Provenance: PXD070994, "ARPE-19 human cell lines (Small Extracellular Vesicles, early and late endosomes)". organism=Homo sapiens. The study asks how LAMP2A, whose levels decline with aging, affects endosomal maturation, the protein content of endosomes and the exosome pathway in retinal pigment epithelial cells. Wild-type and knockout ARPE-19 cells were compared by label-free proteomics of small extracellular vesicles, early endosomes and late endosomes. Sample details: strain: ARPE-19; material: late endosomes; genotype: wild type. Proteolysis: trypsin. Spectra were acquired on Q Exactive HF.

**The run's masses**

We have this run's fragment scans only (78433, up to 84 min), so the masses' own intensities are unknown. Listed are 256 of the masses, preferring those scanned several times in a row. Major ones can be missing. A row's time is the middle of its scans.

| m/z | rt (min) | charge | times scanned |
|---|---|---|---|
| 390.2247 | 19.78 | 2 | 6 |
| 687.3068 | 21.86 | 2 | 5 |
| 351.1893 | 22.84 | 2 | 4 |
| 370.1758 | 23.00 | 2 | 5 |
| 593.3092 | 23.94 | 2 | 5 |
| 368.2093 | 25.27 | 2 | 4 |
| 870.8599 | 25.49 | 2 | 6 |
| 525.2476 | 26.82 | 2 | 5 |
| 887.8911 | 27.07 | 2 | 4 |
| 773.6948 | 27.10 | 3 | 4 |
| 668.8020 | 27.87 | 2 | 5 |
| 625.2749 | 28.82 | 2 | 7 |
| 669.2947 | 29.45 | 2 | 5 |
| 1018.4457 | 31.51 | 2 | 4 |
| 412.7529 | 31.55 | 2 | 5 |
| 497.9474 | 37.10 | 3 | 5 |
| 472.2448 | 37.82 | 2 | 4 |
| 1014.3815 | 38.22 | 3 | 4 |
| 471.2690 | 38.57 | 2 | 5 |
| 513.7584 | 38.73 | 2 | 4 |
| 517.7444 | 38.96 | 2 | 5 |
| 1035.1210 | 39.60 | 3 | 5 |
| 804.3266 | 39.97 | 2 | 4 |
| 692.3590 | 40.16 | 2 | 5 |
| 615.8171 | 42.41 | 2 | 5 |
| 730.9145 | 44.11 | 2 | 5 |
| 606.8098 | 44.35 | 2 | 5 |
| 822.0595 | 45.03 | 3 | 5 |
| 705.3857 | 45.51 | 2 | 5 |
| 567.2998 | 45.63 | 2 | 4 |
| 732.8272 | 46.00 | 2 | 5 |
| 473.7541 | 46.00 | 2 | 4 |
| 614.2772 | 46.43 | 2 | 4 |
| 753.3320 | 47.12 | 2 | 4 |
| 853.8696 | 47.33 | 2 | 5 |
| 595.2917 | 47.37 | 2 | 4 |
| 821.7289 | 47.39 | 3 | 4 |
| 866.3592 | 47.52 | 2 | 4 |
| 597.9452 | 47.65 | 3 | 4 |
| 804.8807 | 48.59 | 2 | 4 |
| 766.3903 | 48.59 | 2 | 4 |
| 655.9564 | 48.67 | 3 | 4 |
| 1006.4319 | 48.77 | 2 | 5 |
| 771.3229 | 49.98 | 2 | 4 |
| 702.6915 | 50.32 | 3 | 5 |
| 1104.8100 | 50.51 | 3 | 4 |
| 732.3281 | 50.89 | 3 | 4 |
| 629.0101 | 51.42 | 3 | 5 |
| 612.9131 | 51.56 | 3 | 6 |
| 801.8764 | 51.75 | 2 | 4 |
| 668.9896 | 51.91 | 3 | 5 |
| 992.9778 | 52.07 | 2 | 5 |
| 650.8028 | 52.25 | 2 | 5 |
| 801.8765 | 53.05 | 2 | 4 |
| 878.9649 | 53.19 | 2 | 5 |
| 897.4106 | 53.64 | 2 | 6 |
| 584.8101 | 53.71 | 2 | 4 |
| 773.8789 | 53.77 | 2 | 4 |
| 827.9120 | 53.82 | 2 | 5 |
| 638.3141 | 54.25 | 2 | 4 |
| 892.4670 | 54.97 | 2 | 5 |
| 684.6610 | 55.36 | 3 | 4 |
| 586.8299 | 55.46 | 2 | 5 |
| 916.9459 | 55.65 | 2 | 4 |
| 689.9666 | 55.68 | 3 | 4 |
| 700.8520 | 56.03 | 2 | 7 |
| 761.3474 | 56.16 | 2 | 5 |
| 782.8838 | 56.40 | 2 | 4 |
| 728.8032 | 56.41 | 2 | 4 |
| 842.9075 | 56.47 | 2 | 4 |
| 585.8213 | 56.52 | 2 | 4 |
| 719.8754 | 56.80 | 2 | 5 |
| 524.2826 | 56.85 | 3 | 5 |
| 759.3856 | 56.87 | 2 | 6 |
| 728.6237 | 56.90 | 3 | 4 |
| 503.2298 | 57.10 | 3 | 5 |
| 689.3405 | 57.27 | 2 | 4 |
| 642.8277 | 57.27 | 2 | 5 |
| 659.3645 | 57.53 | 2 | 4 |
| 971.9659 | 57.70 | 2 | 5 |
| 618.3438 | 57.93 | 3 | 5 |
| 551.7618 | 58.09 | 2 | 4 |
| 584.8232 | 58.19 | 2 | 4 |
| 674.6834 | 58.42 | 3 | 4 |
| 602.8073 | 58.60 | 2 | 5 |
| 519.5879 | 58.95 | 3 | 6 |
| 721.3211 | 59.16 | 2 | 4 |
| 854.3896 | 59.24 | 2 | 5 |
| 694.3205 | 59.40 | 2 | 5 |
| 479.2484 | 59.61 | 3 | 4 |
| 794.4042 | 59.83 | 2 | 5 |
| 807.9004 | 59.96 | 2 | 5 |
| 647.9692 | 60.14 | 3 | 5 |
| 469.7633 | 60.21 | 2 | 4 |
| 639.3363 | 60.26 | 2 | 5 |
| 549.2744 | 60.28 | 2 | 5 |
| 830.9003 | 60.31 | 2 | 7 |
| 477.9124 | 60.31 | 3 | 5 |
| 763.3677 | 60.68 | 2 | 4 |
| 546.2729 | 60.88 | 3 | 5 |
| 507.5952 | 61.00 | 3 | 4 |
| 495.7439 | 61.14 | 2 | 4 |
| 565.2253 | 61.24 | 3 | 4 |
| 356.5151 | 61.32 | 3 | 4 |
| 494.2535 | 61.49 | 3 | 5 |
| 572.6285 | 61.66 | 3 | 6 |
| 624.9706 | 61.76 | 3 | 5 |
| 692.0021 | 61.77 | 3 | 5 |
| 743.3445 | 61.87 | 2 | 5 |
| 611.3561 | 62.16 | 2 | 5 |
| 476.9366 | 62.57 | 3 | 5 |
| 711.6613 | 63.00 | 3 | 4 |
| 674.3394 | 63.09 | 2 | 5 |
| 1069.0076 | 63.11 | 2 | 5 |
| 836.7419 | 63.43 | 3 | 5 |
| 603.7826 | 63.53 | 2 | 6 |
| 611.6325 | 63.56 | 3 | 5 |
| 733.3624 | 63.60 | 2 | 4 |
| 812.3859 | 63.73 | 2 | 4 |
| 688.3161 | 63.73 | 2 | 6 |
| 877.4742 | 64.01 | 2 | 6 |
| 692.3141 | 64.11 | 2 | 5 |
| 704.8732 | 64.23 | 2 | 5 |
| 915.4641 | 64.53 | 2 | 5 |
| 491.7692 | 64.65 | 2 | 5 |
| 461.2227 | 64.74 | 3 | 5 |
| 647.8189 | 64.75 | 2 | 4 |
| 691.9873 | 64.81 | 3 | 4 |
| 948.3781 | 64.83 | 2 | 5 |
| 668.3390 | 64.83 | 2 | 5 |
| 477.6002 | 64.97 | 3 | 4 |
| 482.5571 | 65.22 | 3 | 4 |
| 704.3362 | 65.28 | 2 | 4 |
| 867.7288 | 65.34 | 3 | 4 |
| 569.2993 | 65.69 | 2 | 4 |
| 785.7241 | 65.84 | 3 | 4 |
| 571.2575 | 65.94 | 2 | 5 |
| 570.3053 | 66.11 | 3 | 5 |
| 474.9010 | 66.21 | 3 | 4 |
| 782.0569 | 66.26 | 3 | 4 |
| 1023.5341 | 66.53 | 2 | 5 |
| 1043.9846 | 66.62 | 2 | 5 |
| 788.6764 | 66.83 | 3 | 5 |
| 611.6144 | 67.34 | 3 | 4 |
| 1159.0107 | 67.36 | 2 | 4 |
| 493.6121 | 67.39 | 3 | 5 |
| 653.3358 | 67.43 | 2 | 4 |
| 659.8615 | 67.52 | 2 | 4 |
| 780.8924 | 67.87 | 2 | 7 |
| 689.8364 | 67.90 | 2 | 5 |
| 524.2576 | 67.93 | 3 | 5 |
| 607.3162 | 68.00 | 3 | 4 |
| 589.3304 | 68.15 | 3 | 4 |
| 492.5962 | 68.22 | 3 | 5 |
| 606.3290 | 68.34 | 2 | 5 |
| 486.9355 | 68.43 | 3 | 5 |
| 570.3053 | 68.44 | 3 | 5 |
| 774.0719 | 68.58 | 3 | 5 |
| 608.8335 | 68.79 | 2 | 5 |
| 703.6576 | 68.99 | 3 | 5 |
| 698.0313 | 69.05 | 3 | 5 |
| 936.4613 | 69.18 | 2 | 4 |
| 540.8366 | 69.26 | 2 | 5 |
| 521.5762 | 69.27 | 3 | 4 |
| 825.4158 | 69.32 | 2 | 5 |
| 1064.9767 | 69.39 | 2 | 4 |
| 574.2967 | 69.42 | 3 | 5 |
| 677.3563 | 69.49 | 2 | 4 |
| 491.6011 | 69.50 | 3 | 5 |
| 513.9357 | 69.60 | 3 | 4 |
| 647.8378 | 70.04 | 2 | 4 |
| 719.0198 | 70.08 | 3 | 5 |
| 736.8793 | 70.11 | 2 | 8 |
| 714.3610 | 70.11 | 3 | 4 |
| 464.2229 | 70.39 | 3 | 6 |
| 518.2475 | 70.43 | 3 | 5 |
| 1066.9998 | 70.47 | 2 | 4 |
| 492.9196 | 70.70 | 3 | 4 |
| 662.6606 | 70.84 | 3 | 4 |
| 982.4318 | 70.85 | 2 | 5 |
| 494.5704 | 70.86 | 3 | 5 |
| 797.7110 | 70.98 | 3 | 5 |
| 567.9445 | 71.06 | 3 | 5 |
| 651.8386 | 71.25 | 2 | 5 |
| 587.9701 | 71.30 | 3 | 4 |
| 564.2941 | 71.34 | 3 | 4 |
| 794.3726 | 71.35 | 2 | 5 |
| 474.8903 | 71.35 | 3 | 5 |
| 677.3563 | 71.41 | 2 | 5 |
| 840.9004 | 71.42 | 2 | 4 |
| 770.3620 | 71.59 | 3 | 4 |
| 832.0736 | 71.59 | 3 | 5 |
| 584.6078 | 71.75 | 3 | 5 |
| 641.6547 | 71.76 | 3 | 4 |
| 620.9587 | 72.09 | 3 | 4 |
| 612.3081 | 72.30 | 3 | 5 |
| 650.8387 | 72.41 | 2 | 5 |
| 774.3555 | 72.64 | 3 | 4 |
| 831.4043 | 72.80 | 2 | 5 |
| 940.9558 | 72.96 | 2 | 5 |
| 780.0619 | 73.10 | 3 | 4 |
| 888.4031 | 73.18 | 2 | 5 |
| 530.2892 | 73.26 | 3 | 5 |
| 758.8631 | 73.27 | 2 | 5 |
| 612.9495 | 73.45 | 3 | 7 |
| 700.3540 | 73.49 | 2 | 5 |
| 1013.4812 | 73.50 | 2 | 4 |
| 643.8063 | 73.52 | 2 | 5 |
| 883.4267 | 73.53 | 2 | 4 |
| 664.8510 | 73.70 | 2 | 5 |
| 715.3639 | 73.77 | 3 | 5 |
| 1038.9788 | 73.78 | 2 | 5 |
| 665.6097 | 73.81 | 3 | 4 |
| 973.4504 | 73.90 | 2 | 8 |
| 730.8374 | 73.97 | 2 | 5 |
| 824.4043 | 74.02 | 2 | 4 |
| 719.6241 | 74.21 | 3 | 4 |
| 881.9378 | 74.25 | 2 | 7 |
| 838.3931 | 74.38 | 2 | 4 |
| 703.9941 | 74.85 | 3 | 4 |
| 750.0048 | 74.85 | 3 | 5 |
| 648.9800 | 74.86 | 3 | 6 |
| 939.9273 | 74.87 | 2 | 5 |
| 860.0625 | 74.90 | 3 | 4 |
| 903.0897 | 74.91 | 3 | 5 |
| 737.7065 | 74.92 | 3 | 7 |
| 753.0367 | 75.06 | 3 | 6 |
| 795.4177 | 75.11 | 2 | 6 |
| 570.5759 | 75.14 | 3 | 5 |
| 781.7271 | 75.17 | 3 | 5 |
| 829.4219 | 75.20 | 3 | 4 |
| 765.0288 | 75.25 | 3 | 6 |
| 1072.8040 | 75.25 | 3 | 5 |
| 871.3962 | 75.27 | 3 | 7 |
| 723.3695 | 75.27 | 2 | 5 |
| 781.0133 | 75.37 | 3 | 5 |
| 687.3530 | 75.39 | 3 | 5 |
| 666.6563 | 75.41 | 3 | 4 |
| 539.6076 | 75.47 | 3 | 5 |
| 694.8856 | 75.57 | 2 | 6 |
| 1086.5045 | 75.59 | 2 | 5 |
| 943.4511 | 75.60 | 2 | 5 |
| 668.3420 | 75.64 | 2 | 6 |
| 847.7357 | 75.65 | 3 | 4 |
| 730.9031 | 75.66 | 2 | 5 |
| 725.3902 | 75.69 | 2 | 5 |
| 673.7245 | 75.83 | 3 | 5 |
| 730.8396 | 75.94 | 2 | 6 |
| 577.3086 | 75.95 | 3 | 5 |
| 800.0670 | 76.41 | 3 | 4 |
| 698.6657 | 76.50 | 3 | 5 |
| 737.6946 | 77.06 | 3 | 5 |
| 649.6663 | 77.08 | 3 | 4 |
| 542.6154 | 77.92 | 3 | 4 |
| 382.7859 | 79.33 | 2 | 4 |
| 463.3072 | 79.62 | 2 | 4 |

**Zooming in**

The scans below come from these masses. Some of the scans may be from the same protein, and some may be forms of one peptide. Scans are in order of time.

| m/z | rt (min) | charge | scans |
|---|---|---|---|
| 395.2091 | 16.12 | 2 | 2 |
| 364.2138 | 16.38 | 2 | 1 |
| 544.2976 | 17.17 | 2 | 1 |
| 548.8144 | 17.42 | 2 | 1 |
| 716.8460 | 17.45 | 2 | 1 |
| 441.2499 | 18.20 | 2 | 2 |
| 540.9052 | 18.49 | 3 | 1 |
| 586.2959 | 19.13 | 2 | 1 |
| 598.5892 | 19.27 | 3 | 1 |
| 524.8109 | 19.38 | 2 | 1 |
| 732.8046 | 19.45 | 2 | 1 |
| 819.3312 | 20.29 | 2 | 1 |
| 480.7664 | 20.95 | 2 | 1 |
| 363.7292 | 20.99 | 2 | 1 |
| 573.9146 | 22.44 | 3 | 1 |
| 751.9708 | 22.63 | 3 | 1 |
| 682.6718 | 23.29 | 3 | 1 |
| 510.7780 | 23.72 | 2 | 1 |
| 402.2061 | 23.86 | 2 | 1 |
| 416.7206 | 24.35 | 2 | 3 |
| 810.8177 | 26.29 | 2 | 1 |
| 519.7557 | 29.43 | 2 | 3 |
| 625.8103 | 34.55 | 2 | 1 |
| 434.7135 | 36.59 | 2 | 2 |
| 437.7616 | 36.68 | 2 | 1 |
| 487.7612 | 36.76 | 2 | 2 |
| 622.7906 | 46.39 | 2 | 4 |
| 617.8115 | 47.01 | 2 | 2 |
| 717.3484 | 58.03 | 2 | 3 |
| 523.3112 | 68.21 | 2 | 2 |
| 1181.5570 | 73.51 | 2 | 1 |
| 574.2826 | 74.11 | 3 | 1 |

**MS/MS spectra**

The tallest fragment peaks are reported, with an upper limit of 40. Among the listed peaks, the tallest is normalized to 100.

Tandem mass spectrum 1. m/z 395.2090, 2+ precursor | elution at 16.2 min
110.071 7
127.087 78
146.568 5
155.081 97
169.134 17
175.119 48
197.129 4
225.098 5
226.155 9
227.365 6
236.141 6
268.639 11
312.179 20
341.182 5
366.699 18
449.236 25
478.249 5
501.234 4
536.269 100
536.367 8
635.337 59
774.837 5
Ions assigned:
175.119  y1 +R
312.179  y2 +H
449.236  y3 +H
536.269  y4 +S
268.639  y4^2
635.337  y5 +V
366.699  y6^2 +P
155.081  b2 +GP
341.182  b4 +VS
236.141  b3-18
127.087  a2
226.155  a3
169.134  int. PV-28
197.129  int. PV
225.098  int. SH
110.071  immonium H
Candidate: GPVSHHR
Assignment confidence: near certain, 99%
Source protein: Dolichyl-diphosphooligosaccharide--protein glycosyltransferase 48 kDa subunit (DDOST, P39656)

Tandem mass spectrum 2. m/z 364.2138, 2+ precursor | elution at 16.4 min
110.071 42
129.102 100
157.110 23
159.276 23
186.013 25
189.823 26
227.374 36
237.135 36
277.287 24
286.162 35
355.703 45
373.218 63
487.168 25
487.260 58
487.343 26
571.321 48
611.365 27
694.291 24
Ions assigned:
571.321  y6
286.162  y6^2
129.102  y1-18
237.135  b2-17
355.703  prec-17^2
Candidate: RPGQAAK
Assignment confidence: toss-up, 60%
Source protein: Protein transport protein Sec16A (SEC16A, O15027), if the peptide is right

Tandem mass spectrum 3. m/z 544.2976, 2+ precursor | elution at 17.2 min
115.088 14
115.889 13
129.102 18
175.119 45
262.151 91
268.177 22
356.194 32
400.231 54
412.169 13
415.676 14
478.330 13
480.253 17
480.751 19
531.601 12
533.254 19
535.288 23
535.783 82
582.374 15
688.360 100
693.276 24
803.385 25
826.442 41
Ions assigned:
175.119  y1 +R
262.151  y2 +S
688.360  y6
803.385  y7 +D
480.253  y8^2 +R
400.231  b3 +KRD
826.442  b7
268.177  b2-17
535.288  prec-18^2
535.783  prec-17^2
480.751  y8^2 iso1
Candidate: KRDPISESR
Assignment confidence: near certain, 99%
Source protein: Frizzled-6 (FZD6, O60353)

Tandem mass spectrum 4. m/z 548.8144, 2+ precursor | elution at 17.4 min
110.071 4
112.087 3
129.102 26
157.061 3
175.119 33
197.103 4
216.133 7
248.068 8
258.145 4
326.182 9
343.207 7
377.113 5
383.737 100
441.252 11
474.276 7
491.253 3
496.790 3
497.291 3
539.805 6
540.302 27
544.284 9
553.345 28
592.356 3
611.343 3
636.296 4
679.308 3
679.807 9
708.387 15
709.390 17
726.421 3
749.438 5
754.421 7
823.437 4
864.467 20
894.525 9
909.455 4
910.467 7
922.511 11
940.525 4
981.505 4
Ions assigned:
175.119  y1 +R
343.207  y3 +PA
553.345  y5 +PL
383.737  y7^2 +GR
441.252  y8^2 +D
216.133  b2 +SK
544.284  b5 +DGR
754.421  b7 +PL
922.511  b9 +PA
326.182  y3-17
749.438  y7-17
864.467  y8-17
496.790  y9-17^2
726.421  a7
539.805  prec-18^2
540.302  prec-17^2
112.087  immonium R-17
497.291  y9-17^2 iso1
Candidate: SKDGRPLPAR
Assignment confidence: near certain, 98%
Source protein: Lysosomal cobalamin transport escort protein LMBD1 (LMBRD1, Q9NUN5)

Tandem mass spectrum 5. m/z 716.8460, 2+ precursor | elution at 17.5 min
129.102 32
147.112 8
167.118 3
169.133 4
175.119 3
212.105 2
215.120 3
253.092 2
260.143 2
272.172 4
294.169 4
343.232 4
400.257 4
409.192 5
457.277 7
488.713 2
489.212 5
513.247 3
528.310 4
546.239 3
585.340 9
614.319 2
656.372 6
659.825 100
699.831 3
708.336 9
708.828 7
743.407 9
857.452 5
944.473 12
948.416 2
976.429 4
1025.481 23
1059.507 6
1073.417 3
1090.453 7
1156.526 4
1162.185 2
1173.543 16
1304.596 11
Ions assigned:
147.112  y1 +K
343.232  y3 +PV
400.257  y4 +G
457.277  y5 +G
528.310  y6 +A
585.340  y7 +G
656.372  y8 +A
743.407  y9 +S
857.452  y10 +N
944.473  y11 +S
1059.507  y12 +D
1173.543  y13 +N
1304.596  y14 +M
260.143  b2 +KM
489.212  b4 +ND
976.429  b10
488.713  b10^2
1090.453  b12 +GG
129.102  y1-18
1156.526  y13-17
1073.417  b12-17
948.416  a10
708.336  prec-17^2
212.105  int. GGP
Candidate: KMNDSNSAGAGGPVK
Assignment confidence: near certain, 99%
Source protein: Ras-related protein Rab-8B (RAB8B, Q92930)

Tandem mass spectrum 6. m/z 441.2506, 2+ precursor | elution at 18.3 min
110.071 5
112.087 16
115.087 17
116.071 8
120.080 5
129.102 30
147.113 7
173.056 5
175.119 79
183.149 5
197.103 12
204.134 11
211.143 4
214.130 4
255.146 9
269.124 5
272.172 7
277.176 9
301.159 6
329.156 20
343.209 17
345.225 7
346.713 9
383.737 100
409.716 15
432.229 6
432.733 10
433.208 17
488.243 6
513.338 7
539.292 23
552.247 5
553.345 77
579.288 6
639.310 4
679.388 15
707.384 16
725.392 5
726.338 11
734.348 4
Relative to scan 4, this peptide measures about 215.13 Da lighter. The peaks in common include that scan's y1, y3, y5 and y7^2. Shifted by that mass: that scan's b5 to 329.156 (b3 here), b7 to 539.292 (b5 here), b9 to 707.384 (b7 here).
Ions assigned:
175.119  y1 +R
343.209  y3 +PA
553.345  y5 +PL
277.176  y5^2
383.737  y7^2 +GR
173.056  b2 +DG
329.156  b3 +R
539.292  b5 +PL
707.384  b7 +PA
346.713  y6-17^2
301.159  a3
679.388  a7
432.733  prec-17^2
183.149  int. PL-28
211.143  int. PL
214.130  int. GR
112.087  immonium R-17
Candidate: DGRPLPAR
Assignment confidence: near certain, 98%
Source protein: Lysosomal cobalamin transport escort protein LMBD1 (LMBRD1, Q9NUN5)

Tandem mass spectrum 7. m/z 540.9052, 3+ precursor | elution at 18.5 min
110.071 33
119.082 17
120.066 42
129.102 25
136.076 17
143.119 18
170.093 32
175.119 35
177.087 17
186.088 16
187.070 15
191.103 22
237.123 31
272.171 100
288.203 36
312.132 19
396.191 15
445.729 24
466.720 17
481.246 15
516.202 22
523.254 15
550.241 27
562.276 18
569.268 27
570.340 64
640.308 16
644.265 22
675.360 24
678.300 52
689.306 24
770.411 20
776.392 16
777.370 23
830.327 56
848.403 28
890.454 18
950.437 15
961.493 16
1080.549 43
Ions assigned:
175.119  y1 +R
550.241  y4 +C[Carbamidomethyl]SQ
678.300  y5 +Q
396.191  y6^2 +I
848.403  y7 +G
516.202  b4
644.265  b6 +AG
830.327  b8 +EG
Candidate: RDEDAGEGIQC[Carbamidomethyl]SQR
Assignment confidence: near certain, 99%
Source protein: Endosomal/lysosomal proton channel TMEM175 (TMEM175, Q9BSA9)

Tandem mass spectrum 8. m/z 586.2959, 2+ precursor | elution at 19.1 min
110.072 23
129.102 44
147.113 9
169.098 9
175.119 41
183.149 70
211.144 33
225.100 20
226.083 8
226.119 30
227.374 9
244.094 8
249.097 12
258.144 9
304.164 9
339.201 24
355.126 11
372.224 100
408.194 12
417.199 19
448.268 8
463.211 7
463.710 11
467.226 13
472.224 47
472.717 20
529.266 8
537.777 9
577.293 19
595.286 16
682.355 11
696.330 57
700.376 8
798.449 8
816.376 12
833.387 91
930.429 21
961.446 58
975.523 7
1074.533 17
Ions assigned:
175.119  y1 +R
304.164  y2 +E
467.226  y3 +Y
595.286  y4 +Q
696.330  y5 +T
833.387  y6 +H
417.199  y6^2
961.446  y7 +Q
1074.533  y8 +L
537.777  y8^2
211.144  b2 +PL
339.201  b3 +Q
408.194  y6-18^2
472.224  y7-18^2
472.717  y7-17^2
183.149  a2
577.293  prec-18^2
110.072  immonium H
Candidate: PLQHTQYER
Assignment confidence: near certain, 99%
Source protein: Dolichyl-diphosphooligosaccharide--protein glycosyltransferase 48 kDa subunit (DDOST, P39656)

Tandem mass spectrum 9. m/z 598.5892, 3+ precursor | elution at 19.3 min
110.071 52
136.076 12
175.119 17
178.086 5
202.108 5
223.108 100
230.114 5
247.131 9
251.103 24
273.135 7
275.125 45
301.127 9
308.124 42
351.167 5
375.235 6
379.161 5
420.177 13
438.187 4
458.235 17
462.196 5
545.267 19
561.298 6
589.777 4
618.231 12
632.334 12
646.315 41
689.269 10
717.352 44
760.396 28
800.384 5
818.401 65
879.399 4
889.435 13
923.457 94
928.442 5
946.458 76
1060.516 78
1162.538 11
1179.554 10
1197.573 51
Ions assigned:
175.119  y1 +R
375.235  y3 +VT
879.399  y7
618.231  b5
689.269  b6 +A
Candidate: RC[Carbamidomethyl]DADAPEDQC[Carbamidomethyl]TVTR
Assignment confidence: very likely, 90%
Source protein: Lysosomal cobalamin transport escort protein LMBD1 (LMBRD1, Q9NUN5)
Probable second peptide in the scan: SYGATATSPGER/2 at m/z 598.78, with b2 251.103, b3 308.124, b4 379.161, y4 458.235, y5 545.267, y6 646.315, y7 717.352, y8 818.401, y9 889.435, y10 946.458

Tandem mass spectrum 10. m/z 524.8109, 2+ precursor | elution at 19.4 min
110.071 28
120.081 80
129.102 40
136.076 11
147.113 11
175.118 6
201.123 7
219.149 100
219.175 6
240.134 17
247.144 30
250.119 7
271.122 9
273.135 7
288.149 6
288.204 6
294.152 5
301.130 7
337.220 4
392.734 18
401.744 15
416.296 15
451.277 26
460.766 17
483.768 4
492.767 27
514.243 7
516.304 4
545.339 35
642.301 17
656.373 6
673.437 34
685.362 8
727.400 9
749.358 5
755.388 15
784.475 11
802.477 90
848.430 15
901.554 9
Ions assigned:
147.113  y1 +K
416.296  y3 +IR
545.339  y4 +E
673.437  y5 +K
337.220  y5^2
802.477  y6 +E
401.744  y6^2
901.554  y7 +V
451.277  y7^2
247.144  b2 +FV
129.102  y1-18
784.475  y6-18
392.734  y6-18^2
219.149  a2
516.304  prec-17^2
120.081  immonium F
Candidate: FVEKEIRK
Assignment confidence: near certain, 99%
Source protein: V-type proton ATPase 116 kDa subunit a 1 (ATP6V0A1, Q93050)

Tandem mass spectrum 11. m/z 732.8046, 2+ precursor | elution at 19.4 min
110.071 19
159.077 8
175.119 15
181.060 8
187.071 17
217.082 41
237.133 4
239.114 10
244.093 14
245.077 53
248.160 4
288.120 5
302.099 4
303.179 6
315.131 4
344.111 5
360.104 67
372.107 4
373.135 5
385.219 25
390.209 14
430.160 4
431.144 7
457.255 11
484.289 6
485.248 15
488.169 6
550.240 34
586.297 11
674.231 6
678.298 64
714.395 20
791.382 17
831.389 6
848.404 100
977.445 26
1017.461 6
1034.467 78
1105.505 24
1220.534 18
Compared with scan 7, this peptide measures about 156.10 Da lighter. Recurring here: scan 7's y1, y4, y5 and y7. Shifted by that mass: scan 7's b4 to 360.104 (b3 here), b8 to 674.231 (b7 here).
Ions assigned:
175.119  y1 +R
303.179  y2 +Q
390.209  y3 +S
550.240  y4 +C[Carbamidomethyl]
678.298  y5 +Q
791.382  y6 +I
848.404  y7 +G
977.445  y8 +E
1034.467  y9 +G
1105.505  y10 +A
1220.534  y11 +D
245.077  b2 +DE
360.104  b3 +D
431.144  b4 +A
674.231  b7 +GEG
217.082  a2
159.077  int. DA-28
187.071  int. DA
244.093  int. DAG
315.131  int. AGEG
373.135  int. EDAG
Candidate: DEDAGEGIQC[Carbamidomethyl]SQR
Assignment confidence: near certain, 99%
Source protein: Endosomal/lysosomal proton channel TMEM175 (TMEM175, Q9BSA9)

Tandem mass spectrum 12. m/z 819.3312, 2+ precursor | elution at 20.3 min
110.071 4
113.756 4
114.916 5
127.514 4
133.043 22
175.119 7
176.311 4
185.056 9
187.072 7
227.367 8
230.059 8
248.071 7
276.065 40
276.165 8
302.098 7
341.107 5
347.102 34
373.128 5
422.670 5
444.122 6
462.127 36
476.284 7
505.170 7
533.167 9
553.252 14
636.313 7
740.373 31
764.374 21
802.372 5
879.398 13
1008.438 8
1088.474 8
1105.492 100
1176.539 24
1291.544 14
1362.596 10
Against scan 9, the neutral mass is about 156.10 Da lighter. The peaks in common include scan 9's y1 and y7. Shifted by that mass: scan 9's b5 to 462.127 (b4 here), b6 to 533.167 (b5 here).
Ions assigned:
175.119  y1 +R
276.165  y2 +T
476.284  y4 +TV
636.313  y5 +C[Carbamidomethyl]
764.374  y6 +Q
879.398  y7 +D
1008.438  y8 +E
1105.492  y9 +P
553.252  y9^2
1176.539  y10 +A
1291.544  y11 +D
1362.596  y12 +A
276.065  b2 +C[Carbamidomethyl]D
347.102  b3 +A
462.127  b4 +D
533.167  b5 +A
1088.474  y9-17
444.122  b4-18
133.043  a1
248.071  a2
505.170  a5
187.072  int. DA
302.098  int. DAD
Candidate: C[Carbamidomethyl]DADAPEDQC[Carbamidomethyl]TVTR
Assignment confidence: near certain, 99%
Source protein: Lysosomal cobalamin transport escort protein LMBD1 (LMBRD1, Q9NUN5)

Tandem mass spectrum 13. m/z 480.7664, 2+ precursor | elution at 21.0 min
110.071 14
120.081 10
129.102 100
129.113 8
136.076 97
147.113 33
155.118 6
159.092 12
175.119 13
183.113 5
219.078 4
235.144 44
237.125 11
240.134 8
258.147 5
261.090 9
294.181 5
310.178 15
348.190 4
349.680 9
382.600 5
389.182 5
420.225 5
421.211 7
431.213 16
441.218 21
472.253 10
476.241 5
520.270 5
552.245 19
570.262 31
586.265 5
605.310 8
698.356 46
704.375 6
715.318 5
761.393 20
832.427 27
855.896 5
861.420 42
Ions assigned:
147.113  y1 +K
420.225  y3 +SW
605.310  y5 +GQ
704.375  y6 +V
761.393  y7 +G
832.427  y8 +A
129.102  y1-18
183.113  b2-17
240.134  b3-17
472.253  prec-17^2
159.092  immonium W
Candidate: KAGVGQSWK
Assignment confidence: near certain, 99%
Source protein: Tissue factor (F3, P13726)

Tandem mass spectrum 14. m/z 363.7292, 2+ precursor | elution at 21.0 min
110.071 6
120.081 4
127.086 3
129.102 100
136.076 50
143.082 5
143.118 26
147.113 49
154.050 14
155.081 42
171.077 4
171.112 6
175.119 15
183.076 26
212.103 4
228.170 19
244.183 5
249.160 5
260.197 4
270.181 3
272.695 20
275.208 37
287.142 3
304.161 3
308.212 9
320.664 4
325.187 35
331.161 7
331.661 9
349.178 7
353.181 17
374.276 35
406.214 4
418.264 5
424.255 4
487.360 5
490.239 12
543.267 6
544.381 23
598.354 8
Ions assigned:
147.113  y1 +K
275.208  y2 +K
374.276  y3 +V
487.360  y4 +L
244.183  y4^2
544.381  y5 +G
272.695  y5^2
308.212  y6^2 +A
183.076  b2 +[Gln->pyro-Glu]-QA
353.181  b4 +GL
129.102  y1-18
155.081  a2
212.103  a3
325.187  a4
143.118  int. GL-28
171.112  int. GL
228.170  int. VK
270.181  int. GLV
Candidate: [Gln->pyro-Glu]-QAGLVKK
Assignment confidence: near certain, 99%
Source protein: V-type proton ATPase subunit B, brain isoform (ATP6V1B2, P21281) (or a close relative)

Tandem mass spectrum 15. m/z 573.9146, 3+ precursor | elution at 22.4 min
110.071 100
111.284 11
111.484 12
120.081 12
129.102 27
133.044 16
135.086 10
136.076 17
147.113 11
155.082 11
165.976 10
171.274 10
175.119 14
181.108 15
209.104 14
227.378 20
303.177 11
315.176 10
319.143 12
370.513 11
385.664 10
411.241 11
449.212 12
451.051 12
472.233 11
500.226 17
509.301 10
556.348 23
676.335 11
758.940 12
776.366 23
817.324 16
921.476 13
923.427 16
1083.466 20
Ions assigned:
175.119  y1 +R
303.177  y3 +GA
776.366  y7
923.427  y8 +F
1083.466  y9 +C[Carbamidomethyl]
209.104  b2 +HA
500.226  b5 +GAY
319.143  b6^2 +H
181.108  a2
472.233  a5
110.071  immonium H
120.081  immonium F
133.044  immonium C(cam)
136.076  immonium Y
Candidate: HAGAYHC[Carbamidomethyl]FSEEQGAR
Assignment confidence: near certain, 99%
Source protein: Semaphorin-4C (SEMA4C, Q9C0C4)

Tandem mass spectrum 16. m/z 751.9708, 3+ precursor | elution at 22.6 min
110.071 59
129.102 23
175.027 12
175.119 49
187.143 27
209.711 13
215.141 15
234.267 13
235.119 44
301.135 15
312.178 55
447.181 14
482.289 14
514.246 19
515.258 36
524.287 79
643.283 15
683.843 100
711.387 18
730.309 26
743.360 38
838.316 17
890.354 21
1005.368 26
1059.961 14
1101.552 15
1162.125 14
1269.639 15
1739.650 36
Ions assigned:
175.119  y1 +R
312.178  y2 +H
514.246  y4 +SD
643.283  y5 +E
730.309  y6 +S
890.354  y7 +C[Carbamidomethyl]
1005.368  y8 +D
1739.650  y15
215.141  b2 +TL
515.258  b4 +YH
711.387  b6 +PV
187.143  a2
235.119  int. HP
110.071  immonium H
Candidate: TLYHPVSGSC[Carbamidomethyl]M[Oxidation]DC[Carbamidomethyl]SESDHR
Assignment confidence: near certain, 99%
Source protein: Polypeptide N-acetylgalactosaminyltransferase 10 (GALNT10, Q86SR1)

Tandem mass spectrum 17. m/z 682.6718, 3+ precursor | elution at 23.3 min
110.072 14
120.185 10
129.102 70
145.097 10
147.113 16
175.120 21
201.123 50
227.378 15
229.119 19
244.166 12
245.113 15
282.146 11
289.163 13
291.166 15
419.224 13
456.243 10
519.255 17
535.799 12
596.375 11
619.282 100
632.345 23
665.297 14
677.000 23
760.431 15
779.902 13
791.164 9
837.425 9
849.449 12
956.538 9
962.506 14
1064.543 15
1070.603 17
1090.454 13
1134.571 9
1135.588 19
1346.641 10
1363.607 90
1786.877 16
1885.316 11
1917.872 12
Relative to scan 5, this peptide measures about 613.32 Da heavier. Recurring here: scan 5's b12. Moved by the same mass: scan 5's y1 to 760.431 (y6 here), y3 to 956.538 (y8 here), y5 to 1070.603 (y10 here), y13 to 1786.877 (y18 here), y14 to 1917.872 (y19 here).
Ions assigned:
175.120  y1 +R
289.163  y2 +N
519.255  y4 +TE
632.345  y5 +I
760.431  y6 +K
956.538  y8 +PV
1070.603  y10 +GG
535.799  y10^2
1786.877  y18
1917.872  y19 +M
245.113  b4^2
1090.454  b12
677.000  prec-17^3
Candidate: KMNDSNSAGAGGPVKITENR
Assignment confidence: near certain, 99%
Source protein: Ras-related protein Rab-8B (RAB8B, Q92930)

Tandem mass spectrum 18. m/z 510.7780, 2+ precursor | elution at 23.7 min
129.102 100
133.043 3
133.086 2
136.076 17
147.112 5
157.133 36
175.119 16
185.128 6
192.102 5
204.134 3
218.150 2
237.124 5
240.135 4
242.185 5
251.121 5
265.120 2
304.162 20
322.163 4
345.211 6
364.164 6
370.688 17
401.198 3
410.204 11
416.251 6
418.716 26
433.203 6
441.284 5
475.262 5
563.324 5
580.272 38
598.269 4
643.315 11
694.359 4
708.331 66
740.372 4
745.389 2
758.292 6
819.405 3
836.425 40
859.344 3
Ions assigned:
175.119  y1 +R
304.162  y2 +E
433.203  y3 +E
580.272  y4 +F
708.331  y5 +Q
836.425  y6 +K
418.716  y6^2
475.262  y7^2 +L
185.128  b2 +AL
441.284  b4 +KQ
819.405  y6-17
410.204  y6-17^2
157.133  a2
242.185  int. LK
Candidate: ALKQFEER
Assignment confidence: near certain, 99%
Source protein: Lysosomal cobalamin transport escort protein LMBD1 (LMBRD1, Q9NUN5)
Probable second peptide in the scan: YTC[Carbamidomethyl]SFC[Carbamidomethyl]GK/2 at m/z 511.71, with y1 147.112, y2 204.134, b2 265.120, y3 364.164, y5 598.269, y6 758.292, y7 859.344

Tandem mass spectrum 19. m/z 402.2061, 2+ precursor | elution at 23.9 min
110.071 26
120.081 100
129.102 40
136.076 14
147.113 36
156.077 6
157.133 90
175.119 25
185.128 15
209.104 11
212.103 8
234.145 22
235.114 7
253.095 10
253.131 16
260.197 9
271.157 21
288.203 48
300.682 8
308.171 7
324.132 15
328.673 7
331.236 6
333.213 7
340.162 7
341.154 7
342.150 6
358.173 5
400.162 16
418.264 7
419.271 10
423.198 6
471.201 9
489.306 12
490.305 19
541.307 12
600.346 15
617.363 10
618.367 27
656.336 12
Ions assigned:
147.113  y1 +K
234.145  y2 +S
333.213  y3 +V
541.307  y5 +HA
271.157  y5^2
656.336  y6 +D
328.673  y6^2
400.162  b3 +FDH
471.201  b4 +A
129.102  y1-18
308.171  int. HAV
324.132  int. DHA
423.198  int. DHAV
110.071  immonium H
120.081  immonium F
Candidate: FDHAVSK
Assignment confidence: near certain, 99%
Source protein: Long-chain-fatty-acid--CoA ligase 4 (ACSL4, O60488)

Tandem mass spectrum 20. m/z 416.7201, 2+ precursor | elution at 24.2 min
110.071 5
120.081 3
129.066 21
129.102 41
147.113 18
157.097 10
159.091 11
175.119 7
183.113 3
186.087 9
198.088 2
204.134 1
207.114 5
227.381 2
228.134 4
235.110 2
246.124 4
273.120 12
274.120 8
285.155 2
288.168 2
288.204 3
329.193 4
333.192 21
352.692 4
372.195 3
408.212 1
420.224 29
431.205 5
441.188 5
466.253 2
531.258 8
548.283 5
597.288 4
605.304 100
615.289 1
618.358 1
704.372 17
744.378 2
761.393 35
Against scan 13, the neutral mass is about 128.09 Da lighter. The peaks in common include scan 13's y1, y3, y5, y6 and y7.
Ions assigned:
147.113  y1 +K
333.192  y2 +W
420.224  y3 +S
548.283  y4 +Q
605.304  y5 +G
704.372  y6 +V
352.692  y6^2
761.393  y7 +G
129.066  b2 +AG
228.134  b3 +V
285.155  b4 +G
129.102  y1-18
531.258  y4-17
372.195  y7-18^2
157.097  int. GV
186.087  int. GQ
246.124  int. SW-28
273.120  int. GQS
274.120  int. SW
159.091  immonium W
Candidate: AGVGQSWK
Assignment confidence: near certain, 99%
Source protein: Tissue factor (F3, P13726)

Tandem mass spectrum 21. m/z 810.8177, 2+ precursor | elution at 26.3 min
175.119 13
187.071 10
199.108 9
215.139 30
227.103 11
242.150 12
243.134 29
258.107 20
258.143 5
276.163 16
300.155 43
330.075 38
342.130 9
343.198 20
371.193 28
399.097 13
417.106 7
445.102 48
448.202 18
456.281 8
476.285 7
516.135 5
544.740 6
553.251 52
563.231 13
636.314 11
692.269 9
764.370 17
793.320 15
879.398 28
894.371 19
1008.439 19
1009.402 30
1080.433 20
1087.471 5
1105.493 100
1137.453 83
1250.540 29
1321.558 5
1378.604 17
Relative to scan 12, this peptide measures about 17.03 Da lighter. Recurring here: that scan's y2, y4, y5, y6, y7, y8, y9 and y9^2. Shifted by that mass: that scan's b3 to 330.075, b4 to 445.102, b5 to 516.135.
Ions assigned:
175.119  y1 +R
276.163  y2 +T
476.285  y4 +TV
636.314  y5 +C[Carbamidomethyl]
764.370  y6 +Q
879.398  y7 +D
1008.439  y8 +E
1105.493  y9 +P
553.251  y9^2
330.075  b3 +C[Pyro-carbamidomethyl]DA
445.102  b4 +D
516.135  b5 +A
544.740  y9-17^2
417.106  a4
187.071  int. DA
199.108  int. PE-28
227.103  int. PE
258.107  int. ADA
342.130  int. PED
Candidate: C[Pyro-carbamidomethyl]DADAPEDQC[Carbamidomethyl]TVTR
Assignment confidence: likely, 70%
Source protein: Lysosomal cobalamin transport escort protein LMBD1 (LMBRD1, Q9NUN5), if the peptide is right

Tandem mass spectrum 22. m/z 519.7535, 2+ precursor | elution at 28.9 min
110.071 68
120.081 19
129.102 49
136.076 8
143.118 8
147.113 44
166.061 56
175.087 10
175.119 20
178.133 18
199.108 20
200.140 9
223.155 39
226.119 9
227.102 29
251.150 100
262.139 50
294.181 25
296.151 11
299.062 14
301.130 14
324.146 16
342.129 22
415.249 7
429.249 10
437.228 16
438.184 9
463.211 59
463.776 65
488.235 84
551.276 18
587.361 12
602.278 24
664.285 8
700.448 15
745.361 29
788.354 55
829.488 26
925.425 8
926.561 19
Ions assigned:
147.113  y1 +K
262.139  y2 +D
488.235  y4 +PE
602.278  y5 +N
788.354  y6 +W
463.211  y7^2 +H
251.150  b2 +LH
437.228  b3 +W
551.276  b4 +N
129.102  y1-18
438.184  b7-17^2
223.155  a2
199.108  int. PE-28
227.102  int. PE
296.151  int. HW-28
301.130  int. WN
324.146  int. HW
342.129  int. PED
110.071  immonium H
Candidate: LHWNPEDK
Assignment confidence: near certain, 99%
Source protein: DNA damage-regulated autophagy modulator protein 2 (DRAM2, Q6UX65)

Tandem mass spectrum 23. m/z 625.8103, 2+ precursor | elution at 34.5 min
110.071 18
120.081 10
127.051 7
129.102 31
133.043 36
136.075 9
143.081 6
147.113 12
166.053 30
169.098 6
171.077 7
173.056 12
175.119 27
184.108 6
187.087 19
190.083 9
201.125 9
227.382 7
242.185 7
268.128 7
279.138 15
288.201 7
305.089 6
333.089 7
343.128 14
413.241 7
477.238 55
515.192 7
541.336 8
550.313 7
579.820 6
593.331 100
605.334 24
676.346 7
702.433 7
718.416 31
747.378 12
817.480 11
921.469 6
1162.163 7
Ions assigned:
166.053  y1 +M[Oxidation]
279.138  y2 +L
477.238  y4 +PT
605.334  y5 +K
718.416  y6 +L
817.480  y7 +V
173.056  b2 +GD
333.089  b3 +C[Carbamidomethyl]
413.241  y4-64
541.336  y5-64
515.192  b5-18
305.089  a3
133.043  immonium C(cam)
Candidate: GDC[Carbamidomethyl]TVLKPTLM[Oxidation]
Assignment confidence: near certain, 99%
Source protein: Long-chain-fatty-acid--CoA ligase 4 (ACSL4, O60488)

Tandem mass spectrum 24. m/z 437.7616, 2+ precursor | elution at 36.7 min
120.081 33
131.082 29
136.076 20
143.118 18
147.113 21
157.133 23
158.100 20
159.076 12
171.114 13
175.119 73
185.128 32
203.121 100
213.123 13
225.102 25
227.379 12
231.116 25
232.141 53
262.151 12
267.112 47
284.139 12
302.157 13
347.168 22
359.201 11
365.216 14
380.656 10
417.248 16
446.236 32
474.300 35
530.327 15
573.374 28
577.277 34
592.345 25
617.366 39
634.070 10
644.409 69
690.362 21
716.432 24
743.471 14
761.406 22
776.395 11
Ions assigned:
175.119  y1 +R
262.151  y2 +S
474.300  y4 +LV
573.374  y5 +V
644.409  y6 +A
743.471  y7 +V
231.116  b2 +MV
302.157  b3 +A
284.139  b3-18
203.121  a2
Candidate: MVAVLVSR
Assignment confidence: near certain, 99%
Source protein: Protein YIPF3 (YIPF3, Q9GZM5)

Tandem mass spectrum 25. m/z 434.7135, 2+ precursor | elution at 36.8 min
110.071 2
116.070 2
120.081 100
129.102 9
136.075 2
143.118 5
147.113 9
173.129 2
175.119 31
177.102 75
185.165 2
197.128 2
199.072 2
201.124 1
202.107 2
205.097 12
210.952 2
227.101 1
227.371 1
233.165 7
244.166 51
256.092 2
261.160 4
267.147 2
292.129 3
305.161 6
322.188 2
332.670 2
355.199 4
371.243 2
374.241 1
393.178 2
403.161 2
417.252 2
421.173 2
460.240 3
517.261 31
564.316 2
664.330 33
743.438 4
Ions assigned:
147.113  y1 +K
244.166  y2 +P
460.240  y4 +SE
517.261  y5 +G
664.330  y6 +F
332.670  y6^2
205.097  b2 +GF
129.102  y1-18
355.199  y3-18
177.102  a2
227.101  int. EP
292.129  int. FGS
421.173  int. FGSE
120.081  immonium F
Candidate: GFFGSEPK
Assignment confidence: near certain, 99%
Source protein: Transmembrane protein adipocyte-associated 1 (TPRA1, Q86W33)

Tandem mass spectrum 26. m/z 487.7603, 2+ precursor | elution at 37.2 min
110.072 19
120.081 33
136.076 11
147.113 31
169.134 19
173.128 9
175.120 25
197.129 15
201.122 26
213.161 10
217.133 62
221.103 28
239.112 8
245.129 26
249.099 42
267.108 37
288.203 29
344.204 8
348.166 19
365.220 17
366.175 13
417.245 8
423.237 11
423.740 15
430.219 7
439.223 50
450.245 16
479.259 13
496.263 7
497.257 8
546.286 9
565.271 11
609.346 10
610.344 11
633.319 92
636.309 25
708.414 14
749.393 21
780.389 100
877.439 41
Ions assigned:
147.113  y1 +K
365.220  y3 +FA
496.263  y4 +M
609.346  y5 +L
708.414  y6 +V
423.237  y7^2 +H
267.108  b2 +EH
366.175  b3 +V
479.259  b4 +L
201.122  y2-17
249.099  b2-18
348.166  b3-18
239.112  a2
110.072  immonium H
120.081  immonium F
Candidate: EHVLMFAK
Assignment confidence: near certain, 99%
Source protein: Endosomal/lysosomal proton channel TMEM175 (TMEM175, Q9BSA9)

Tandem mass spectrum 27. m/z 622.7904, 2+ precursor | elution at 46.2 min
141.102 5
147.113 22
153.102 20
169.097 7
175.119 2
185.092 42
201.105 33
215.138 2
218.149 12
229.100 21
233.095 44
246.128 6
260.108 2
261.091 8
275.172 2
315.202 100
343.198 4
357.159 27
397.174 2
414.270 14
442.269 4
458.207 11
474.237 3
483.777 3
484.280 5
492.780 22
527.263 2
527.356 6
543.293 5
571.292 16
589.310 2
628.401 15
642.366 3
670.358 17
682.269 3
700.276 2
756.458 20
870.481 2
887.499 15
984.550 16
Ions assigned:
147.113  y1 +K
275.172  y3 +AG
589.310  y5 +WQ
397.174  b4
Candidate: [Gln->pyro-Glu]-QVADQMWQAGK
Assignment confidence: very likely, 90%
Source protein: Protein YIPF3 (YIPF3, Q9GZM5)
Probable second peptide in the scan: EMPMQTLVPAK/2 at m/z 622.82, with y2 218.149, b2 261.091, y3 315.202, y4 414.270, y5 527.356, y6 628.401, y7 756.458, y8 887.499, y9 984.550

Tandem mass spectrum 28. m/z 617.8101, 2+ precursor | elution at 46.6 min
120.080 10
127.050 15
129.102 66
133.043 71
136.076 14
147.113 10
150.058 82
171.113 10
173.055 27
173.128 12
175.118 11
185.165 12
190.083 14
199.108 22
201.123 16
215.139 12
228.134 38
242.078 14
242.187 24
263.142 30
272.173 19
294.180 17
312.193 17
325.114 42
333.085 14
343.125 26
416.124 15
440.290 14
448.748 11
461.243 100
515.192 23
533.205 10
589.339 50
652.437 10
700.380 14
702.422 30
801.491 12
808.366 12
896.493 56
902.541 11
Relative to scan 23, this peptide measures about 16.00 Da lighter. Recurring here: scan 23's b2 and b3. Shifted by that mass: scan 23's y1 to 150.058, y2 to 263.142, y4 to 461.243, y5 to 589.339, y6 to 702.422.
Ions assigned:
150.058  y1 +M
263.142  y2 +L
461.243  y4 +PT
589.339  y5 +K
702.422  y6 +L
801.491  y7 +V
902.541  y8 +T
173.055  b2 +GD
333.085  b3 +C[Carbamidomethyl]
533.205  b5 +TV
416.124  b4-18
515.192  b5-18
294.180  int. PTL-18
312.193  int. PTL
440.290  int. LKPT
133.043  immonium C(cam)
Candidate: GDC[Carbamidomethyl]TVLKPTLM
Assignment confidence: near certain, 99%
Source protein: Long-chain-fatty-acid--CoA ligase 4 (ACSL4, O60488)

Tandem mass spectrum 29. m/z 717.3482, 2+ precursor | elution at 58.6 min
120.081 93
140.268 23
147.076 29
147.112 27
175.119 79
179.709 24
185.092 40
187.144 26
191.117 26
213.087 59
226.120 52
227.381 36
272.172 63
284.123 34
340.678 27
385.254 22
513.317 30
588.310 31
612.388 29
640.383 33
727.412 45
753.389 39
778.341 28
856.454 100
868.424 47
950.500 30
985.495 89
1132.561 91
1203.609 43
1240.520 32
Ions assigned:
175.119  y1 +R
272.172  y2 +P
385.254  y3 +L
513.317  y4 +Q
612.388  y5 +V
727.412  y6 +D
856.454  y7 +E
985.495  y8 +E
1132.561  y9 +F
1203.609  y10 +A
213.087  b2-18
284.123  b3-18
120.081  immonium F
Candidate: ETAFEEDVQLPR
Assignment confidence: near certain, 99%
Source protein: G-protein coupled receptor family C group 5 member B (GPRC5B, Q9NZH0)

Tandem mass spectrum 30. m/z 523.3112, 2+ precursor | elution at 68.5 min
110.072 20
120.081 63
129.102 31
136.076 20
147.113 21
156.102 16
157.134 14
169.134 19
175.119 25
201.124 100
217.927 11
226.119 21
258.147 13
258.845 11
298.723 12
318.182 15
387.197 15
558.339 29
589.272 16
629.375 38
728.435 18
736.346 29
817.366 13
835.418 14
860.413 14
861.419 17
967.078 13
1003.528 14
Ions assigned:
175.119  y1 +R
558.339  y5
629.375  y6 +A
318.182  b3 +LGF
120.081  immonium F
Candidate: LGFVAGVINR
Assignment confidence: very likely, 90%
Source protein: V-type proton ATPase 116 kDa subunit a 1 (ATP6V0A1, Q93050)

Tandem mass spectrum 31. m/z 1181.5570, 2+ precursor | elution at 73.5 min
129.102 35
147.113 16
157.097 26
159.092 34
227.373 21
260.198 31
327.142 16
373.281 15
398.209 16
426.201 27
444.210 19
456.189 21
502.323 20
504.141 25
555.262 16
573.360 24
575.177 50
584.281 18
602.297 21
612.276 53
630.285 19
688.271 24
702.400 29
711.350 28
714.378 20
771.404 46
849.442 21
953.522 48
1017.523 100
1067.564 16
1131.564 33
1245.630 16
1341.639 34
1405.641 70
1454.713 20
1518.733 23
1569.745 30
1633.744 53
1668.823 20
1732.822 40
Ions assigned:
147.113  y1 +K
260.198  y2 +L
373.281  y3 +I
502.323  y4 +E
573.360  y5 +A
702.400  y6 +E
849.442  y7 +M[Oxidation]
1017.523  y9 +PA
1131.564  y10 +N
1245.630  y11 +N
1405.641  y12 +C[Carbamidomethyl]
1518.733  y13 +I
1633.744  y14 +D
1732.822  y15 +V
157.097  b2 +GV
444.210  b5 +EGT
630.285  b6 +W
1341.639  y12-64
1668.823  y15-64
426.201  b5-18
612.276  b6-18
711.350  b7-18
129.102  a2
602.297  a6
159.092  immonium W
Candidate: GVEGTWVDIC[Carbamidomethyl]NNPAM[Oxidation]EAEILK
Assignment confidence: near certain, 99%
Source protein: Long-chain-fatty-acid--CoA ligase 4 (ACSL4, O60488)

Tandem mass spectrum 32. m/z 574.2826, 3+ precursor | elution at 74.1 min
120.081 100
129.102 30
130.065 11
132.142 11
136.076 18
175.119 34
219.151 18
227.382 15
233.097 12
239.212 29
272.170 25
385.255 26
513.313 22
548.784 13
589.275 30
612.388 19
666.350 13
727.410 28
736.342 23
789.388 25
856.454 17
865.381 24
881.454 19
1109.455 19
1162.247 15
Relative to scan 29, this peptide measures about 287.14 Da heavier. The peaks in common include scan 29's y1, y2, y3, y4, y5, y6 and y7.
Ions assigned:
175.119  y1 +R
272.170  y2 +P
385.255  y3 +L
513.313  y4 +Q
612.388  y5 +V
727.410  y6 +D
856.454  y7 +E
589.275  b5
736.342  b6 +F
865.381  b7 +E
1109.455  b9 +ED
120.081  immonium F
Candidate: MRETAFEEDVQLPR
Assignment confidence: near certain, 99%
Source protein: G-protein coupled receptor family C group 5 member B (GPRC5B, Q9NZH0)

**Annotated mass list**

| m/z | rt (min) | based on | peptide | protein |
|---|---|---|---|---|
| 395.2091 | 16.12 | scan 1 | GPVSHHR | DDOST |
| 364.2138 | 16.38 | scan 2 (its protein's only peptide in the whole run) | RPGQAAK (uncertain) | SEC16A, if the peptide is right (rests on one peptide) |
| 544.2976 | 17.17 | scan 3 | KRDPISESR | FZD6 |
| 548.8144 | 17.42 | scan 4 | SKDGRPLPAR | LMBRD1 |
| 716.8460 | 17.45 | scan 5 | KMNDSNSAGAGGPVK | RAB8B |
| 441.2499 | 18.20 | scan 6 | DGRPLPAR | LMBRD1 |
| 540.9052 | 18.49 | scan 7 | RDEDAGEGIQC[Carbamidomethyl]SQR | TMEM175 |
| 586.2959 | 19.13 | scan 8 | PLQHTQYER | DDOST |
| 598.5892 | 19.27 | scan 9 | RC[Carbamidomethyl]DADAPEDQC[Carbamidomethyl]TVTR | LMBRD1 |
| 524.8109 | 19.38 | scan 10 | FVEKEIRK | ATP6V0A1 |
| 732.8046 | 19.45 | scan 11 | DEDAGEGIQC[Carbamidomethyl]SQR | TMEM175 |
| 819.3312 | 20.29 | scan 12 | C[Carbamidomethyl]DADAPEDQC[Carbamidomethyl]TVTR | LMBRD1 |
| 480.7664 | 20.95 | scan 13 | KAGVGQSWK | F3 |
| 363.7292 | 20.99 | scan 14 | [Gln->pyro-Glu]-QAGLVKK | ATP6V1B2 (or a close relative) |
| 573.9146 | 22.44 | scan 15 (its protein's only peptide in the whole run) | HAGAYHC[Carbamidomethyl]FSEEQGAR | SEMA4C (rests on one peptide) |
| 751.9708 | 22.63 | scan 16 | TLYHPVSGSC[Carbamidomethyl]M[Oxidation]DC[Carbamidomethyl]SESDHR | GALNT10 |
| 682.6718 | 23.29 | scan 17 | KMNDSNSAGAGGPVKITENR | RAB8B |
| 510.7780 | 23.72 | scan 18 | ALKQFEER | LMBRD1 |
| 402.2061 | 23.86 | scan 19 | FDHAVSK | ACSL4 |
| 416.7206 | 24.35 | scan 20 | AGVGQSWK | F3 |
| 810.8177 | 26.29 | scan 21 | C[Pyro-carbamidomethyl]DADAPEDQC[Carbamidomethyl]TVTR (uncertain) | LMBRD1, if the peptide is right |
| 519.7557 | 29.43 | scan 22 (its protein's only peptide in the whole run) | LHWNPEDK | DRAM2 (rests on one peptide) |
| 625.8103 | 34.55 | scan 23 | GDC[Carbamidomethyl]TVLKPTLM[Oxidation] | ACSL4 |
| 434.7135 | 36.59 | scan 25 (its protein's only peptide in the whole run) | GFFGSEPK | TPRA1 (rests on one peptide) |
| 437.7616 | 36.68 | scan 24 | MVAVLVSR | YIPF3 |
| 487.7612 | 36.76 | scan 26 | EHVLMFAK | TMEM175 |
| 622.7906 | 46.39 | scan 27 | [Gln->pyro-Glu]-QVADQMWQAGK | YIPF3 |
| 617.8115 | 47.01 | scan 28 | GDC[Carbamidomethyl]TVLKPTLM | ACSL4 |
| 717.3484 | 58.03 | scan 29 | ETAFEEDVQLPR | GPRC5B |
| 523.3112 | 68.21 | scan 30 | LGFVAGVINR | ATP6V0A1 |
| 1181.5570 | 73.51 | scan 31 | GVEGTWVDIC[Carbamidomethyl]NNPAM[Oxidation]EAEILK | ACSL4 |
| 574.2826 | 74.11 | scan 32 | MRETAFEEDVQLPR | GPRC5B |

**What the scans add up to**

- Scans 1 and 8: 2 peptides of Dolichyl-diphosphooligosaccharide--protein glycosyltransferase 48 kDa subunit (DDOST, P39656). These scans cover residues 309-315 and 412-420 of its 456 residues.
- Scans 4, 6, 9, 12 and 18: 5 peptides of Lysosomal cobalamin transport escort protein LMBD1 (LMBRD1, Q9NUN5). These scans cover residues 255-264, 268-275 and 465-479 of its 540 residues. Scan 21 may belong here too.
- Scans 5 and 17: 2 peptides of Ras-related protein Rab-8B (RAB8B, Q92930). These scans cover residues 176-195 of its 207 residues.
- Scans 7, 11 and 26: 3 peptides of Endosomal/lysosomal proton channel TMEM175 (TMEM175, Q9BSA9). These scans cover residues 22-35 and 415-422 of its 504 residues.
- Scans 10 and 30: 2 peptides of V-type proton ATPase 116 kDa subunit a 1 (ATP6V0A1, Q93050). These scans cover residues 67-74 and 168-177 of its 837 residues.
- Scans 13 and 20: 2 peptides of Tissue factor (F3, P13726). These scans cover residues 279-287 of its 295 residues.
- Scans 19, 23, 28 and 31: 3 peptides of Long-chain-fatty-acid--CoA ligase 4 (ACSL4, O60488). These scans cover residues 83-89, 361-371 and 631-651 of its 711 residues.
- Scans 24 and 27: 2 peptides of Protein YIPF3 (YIPF3, Q9GZM5). These scans cover residues 92-102 and 260-267 of its 350 residues.
- Scans 29 and 32: 2 peptides of G-protein coupled receptor family C group 5 member B (GPRC5B, Q9NZH0). These scans cover residues 315-328 of its 403 residues.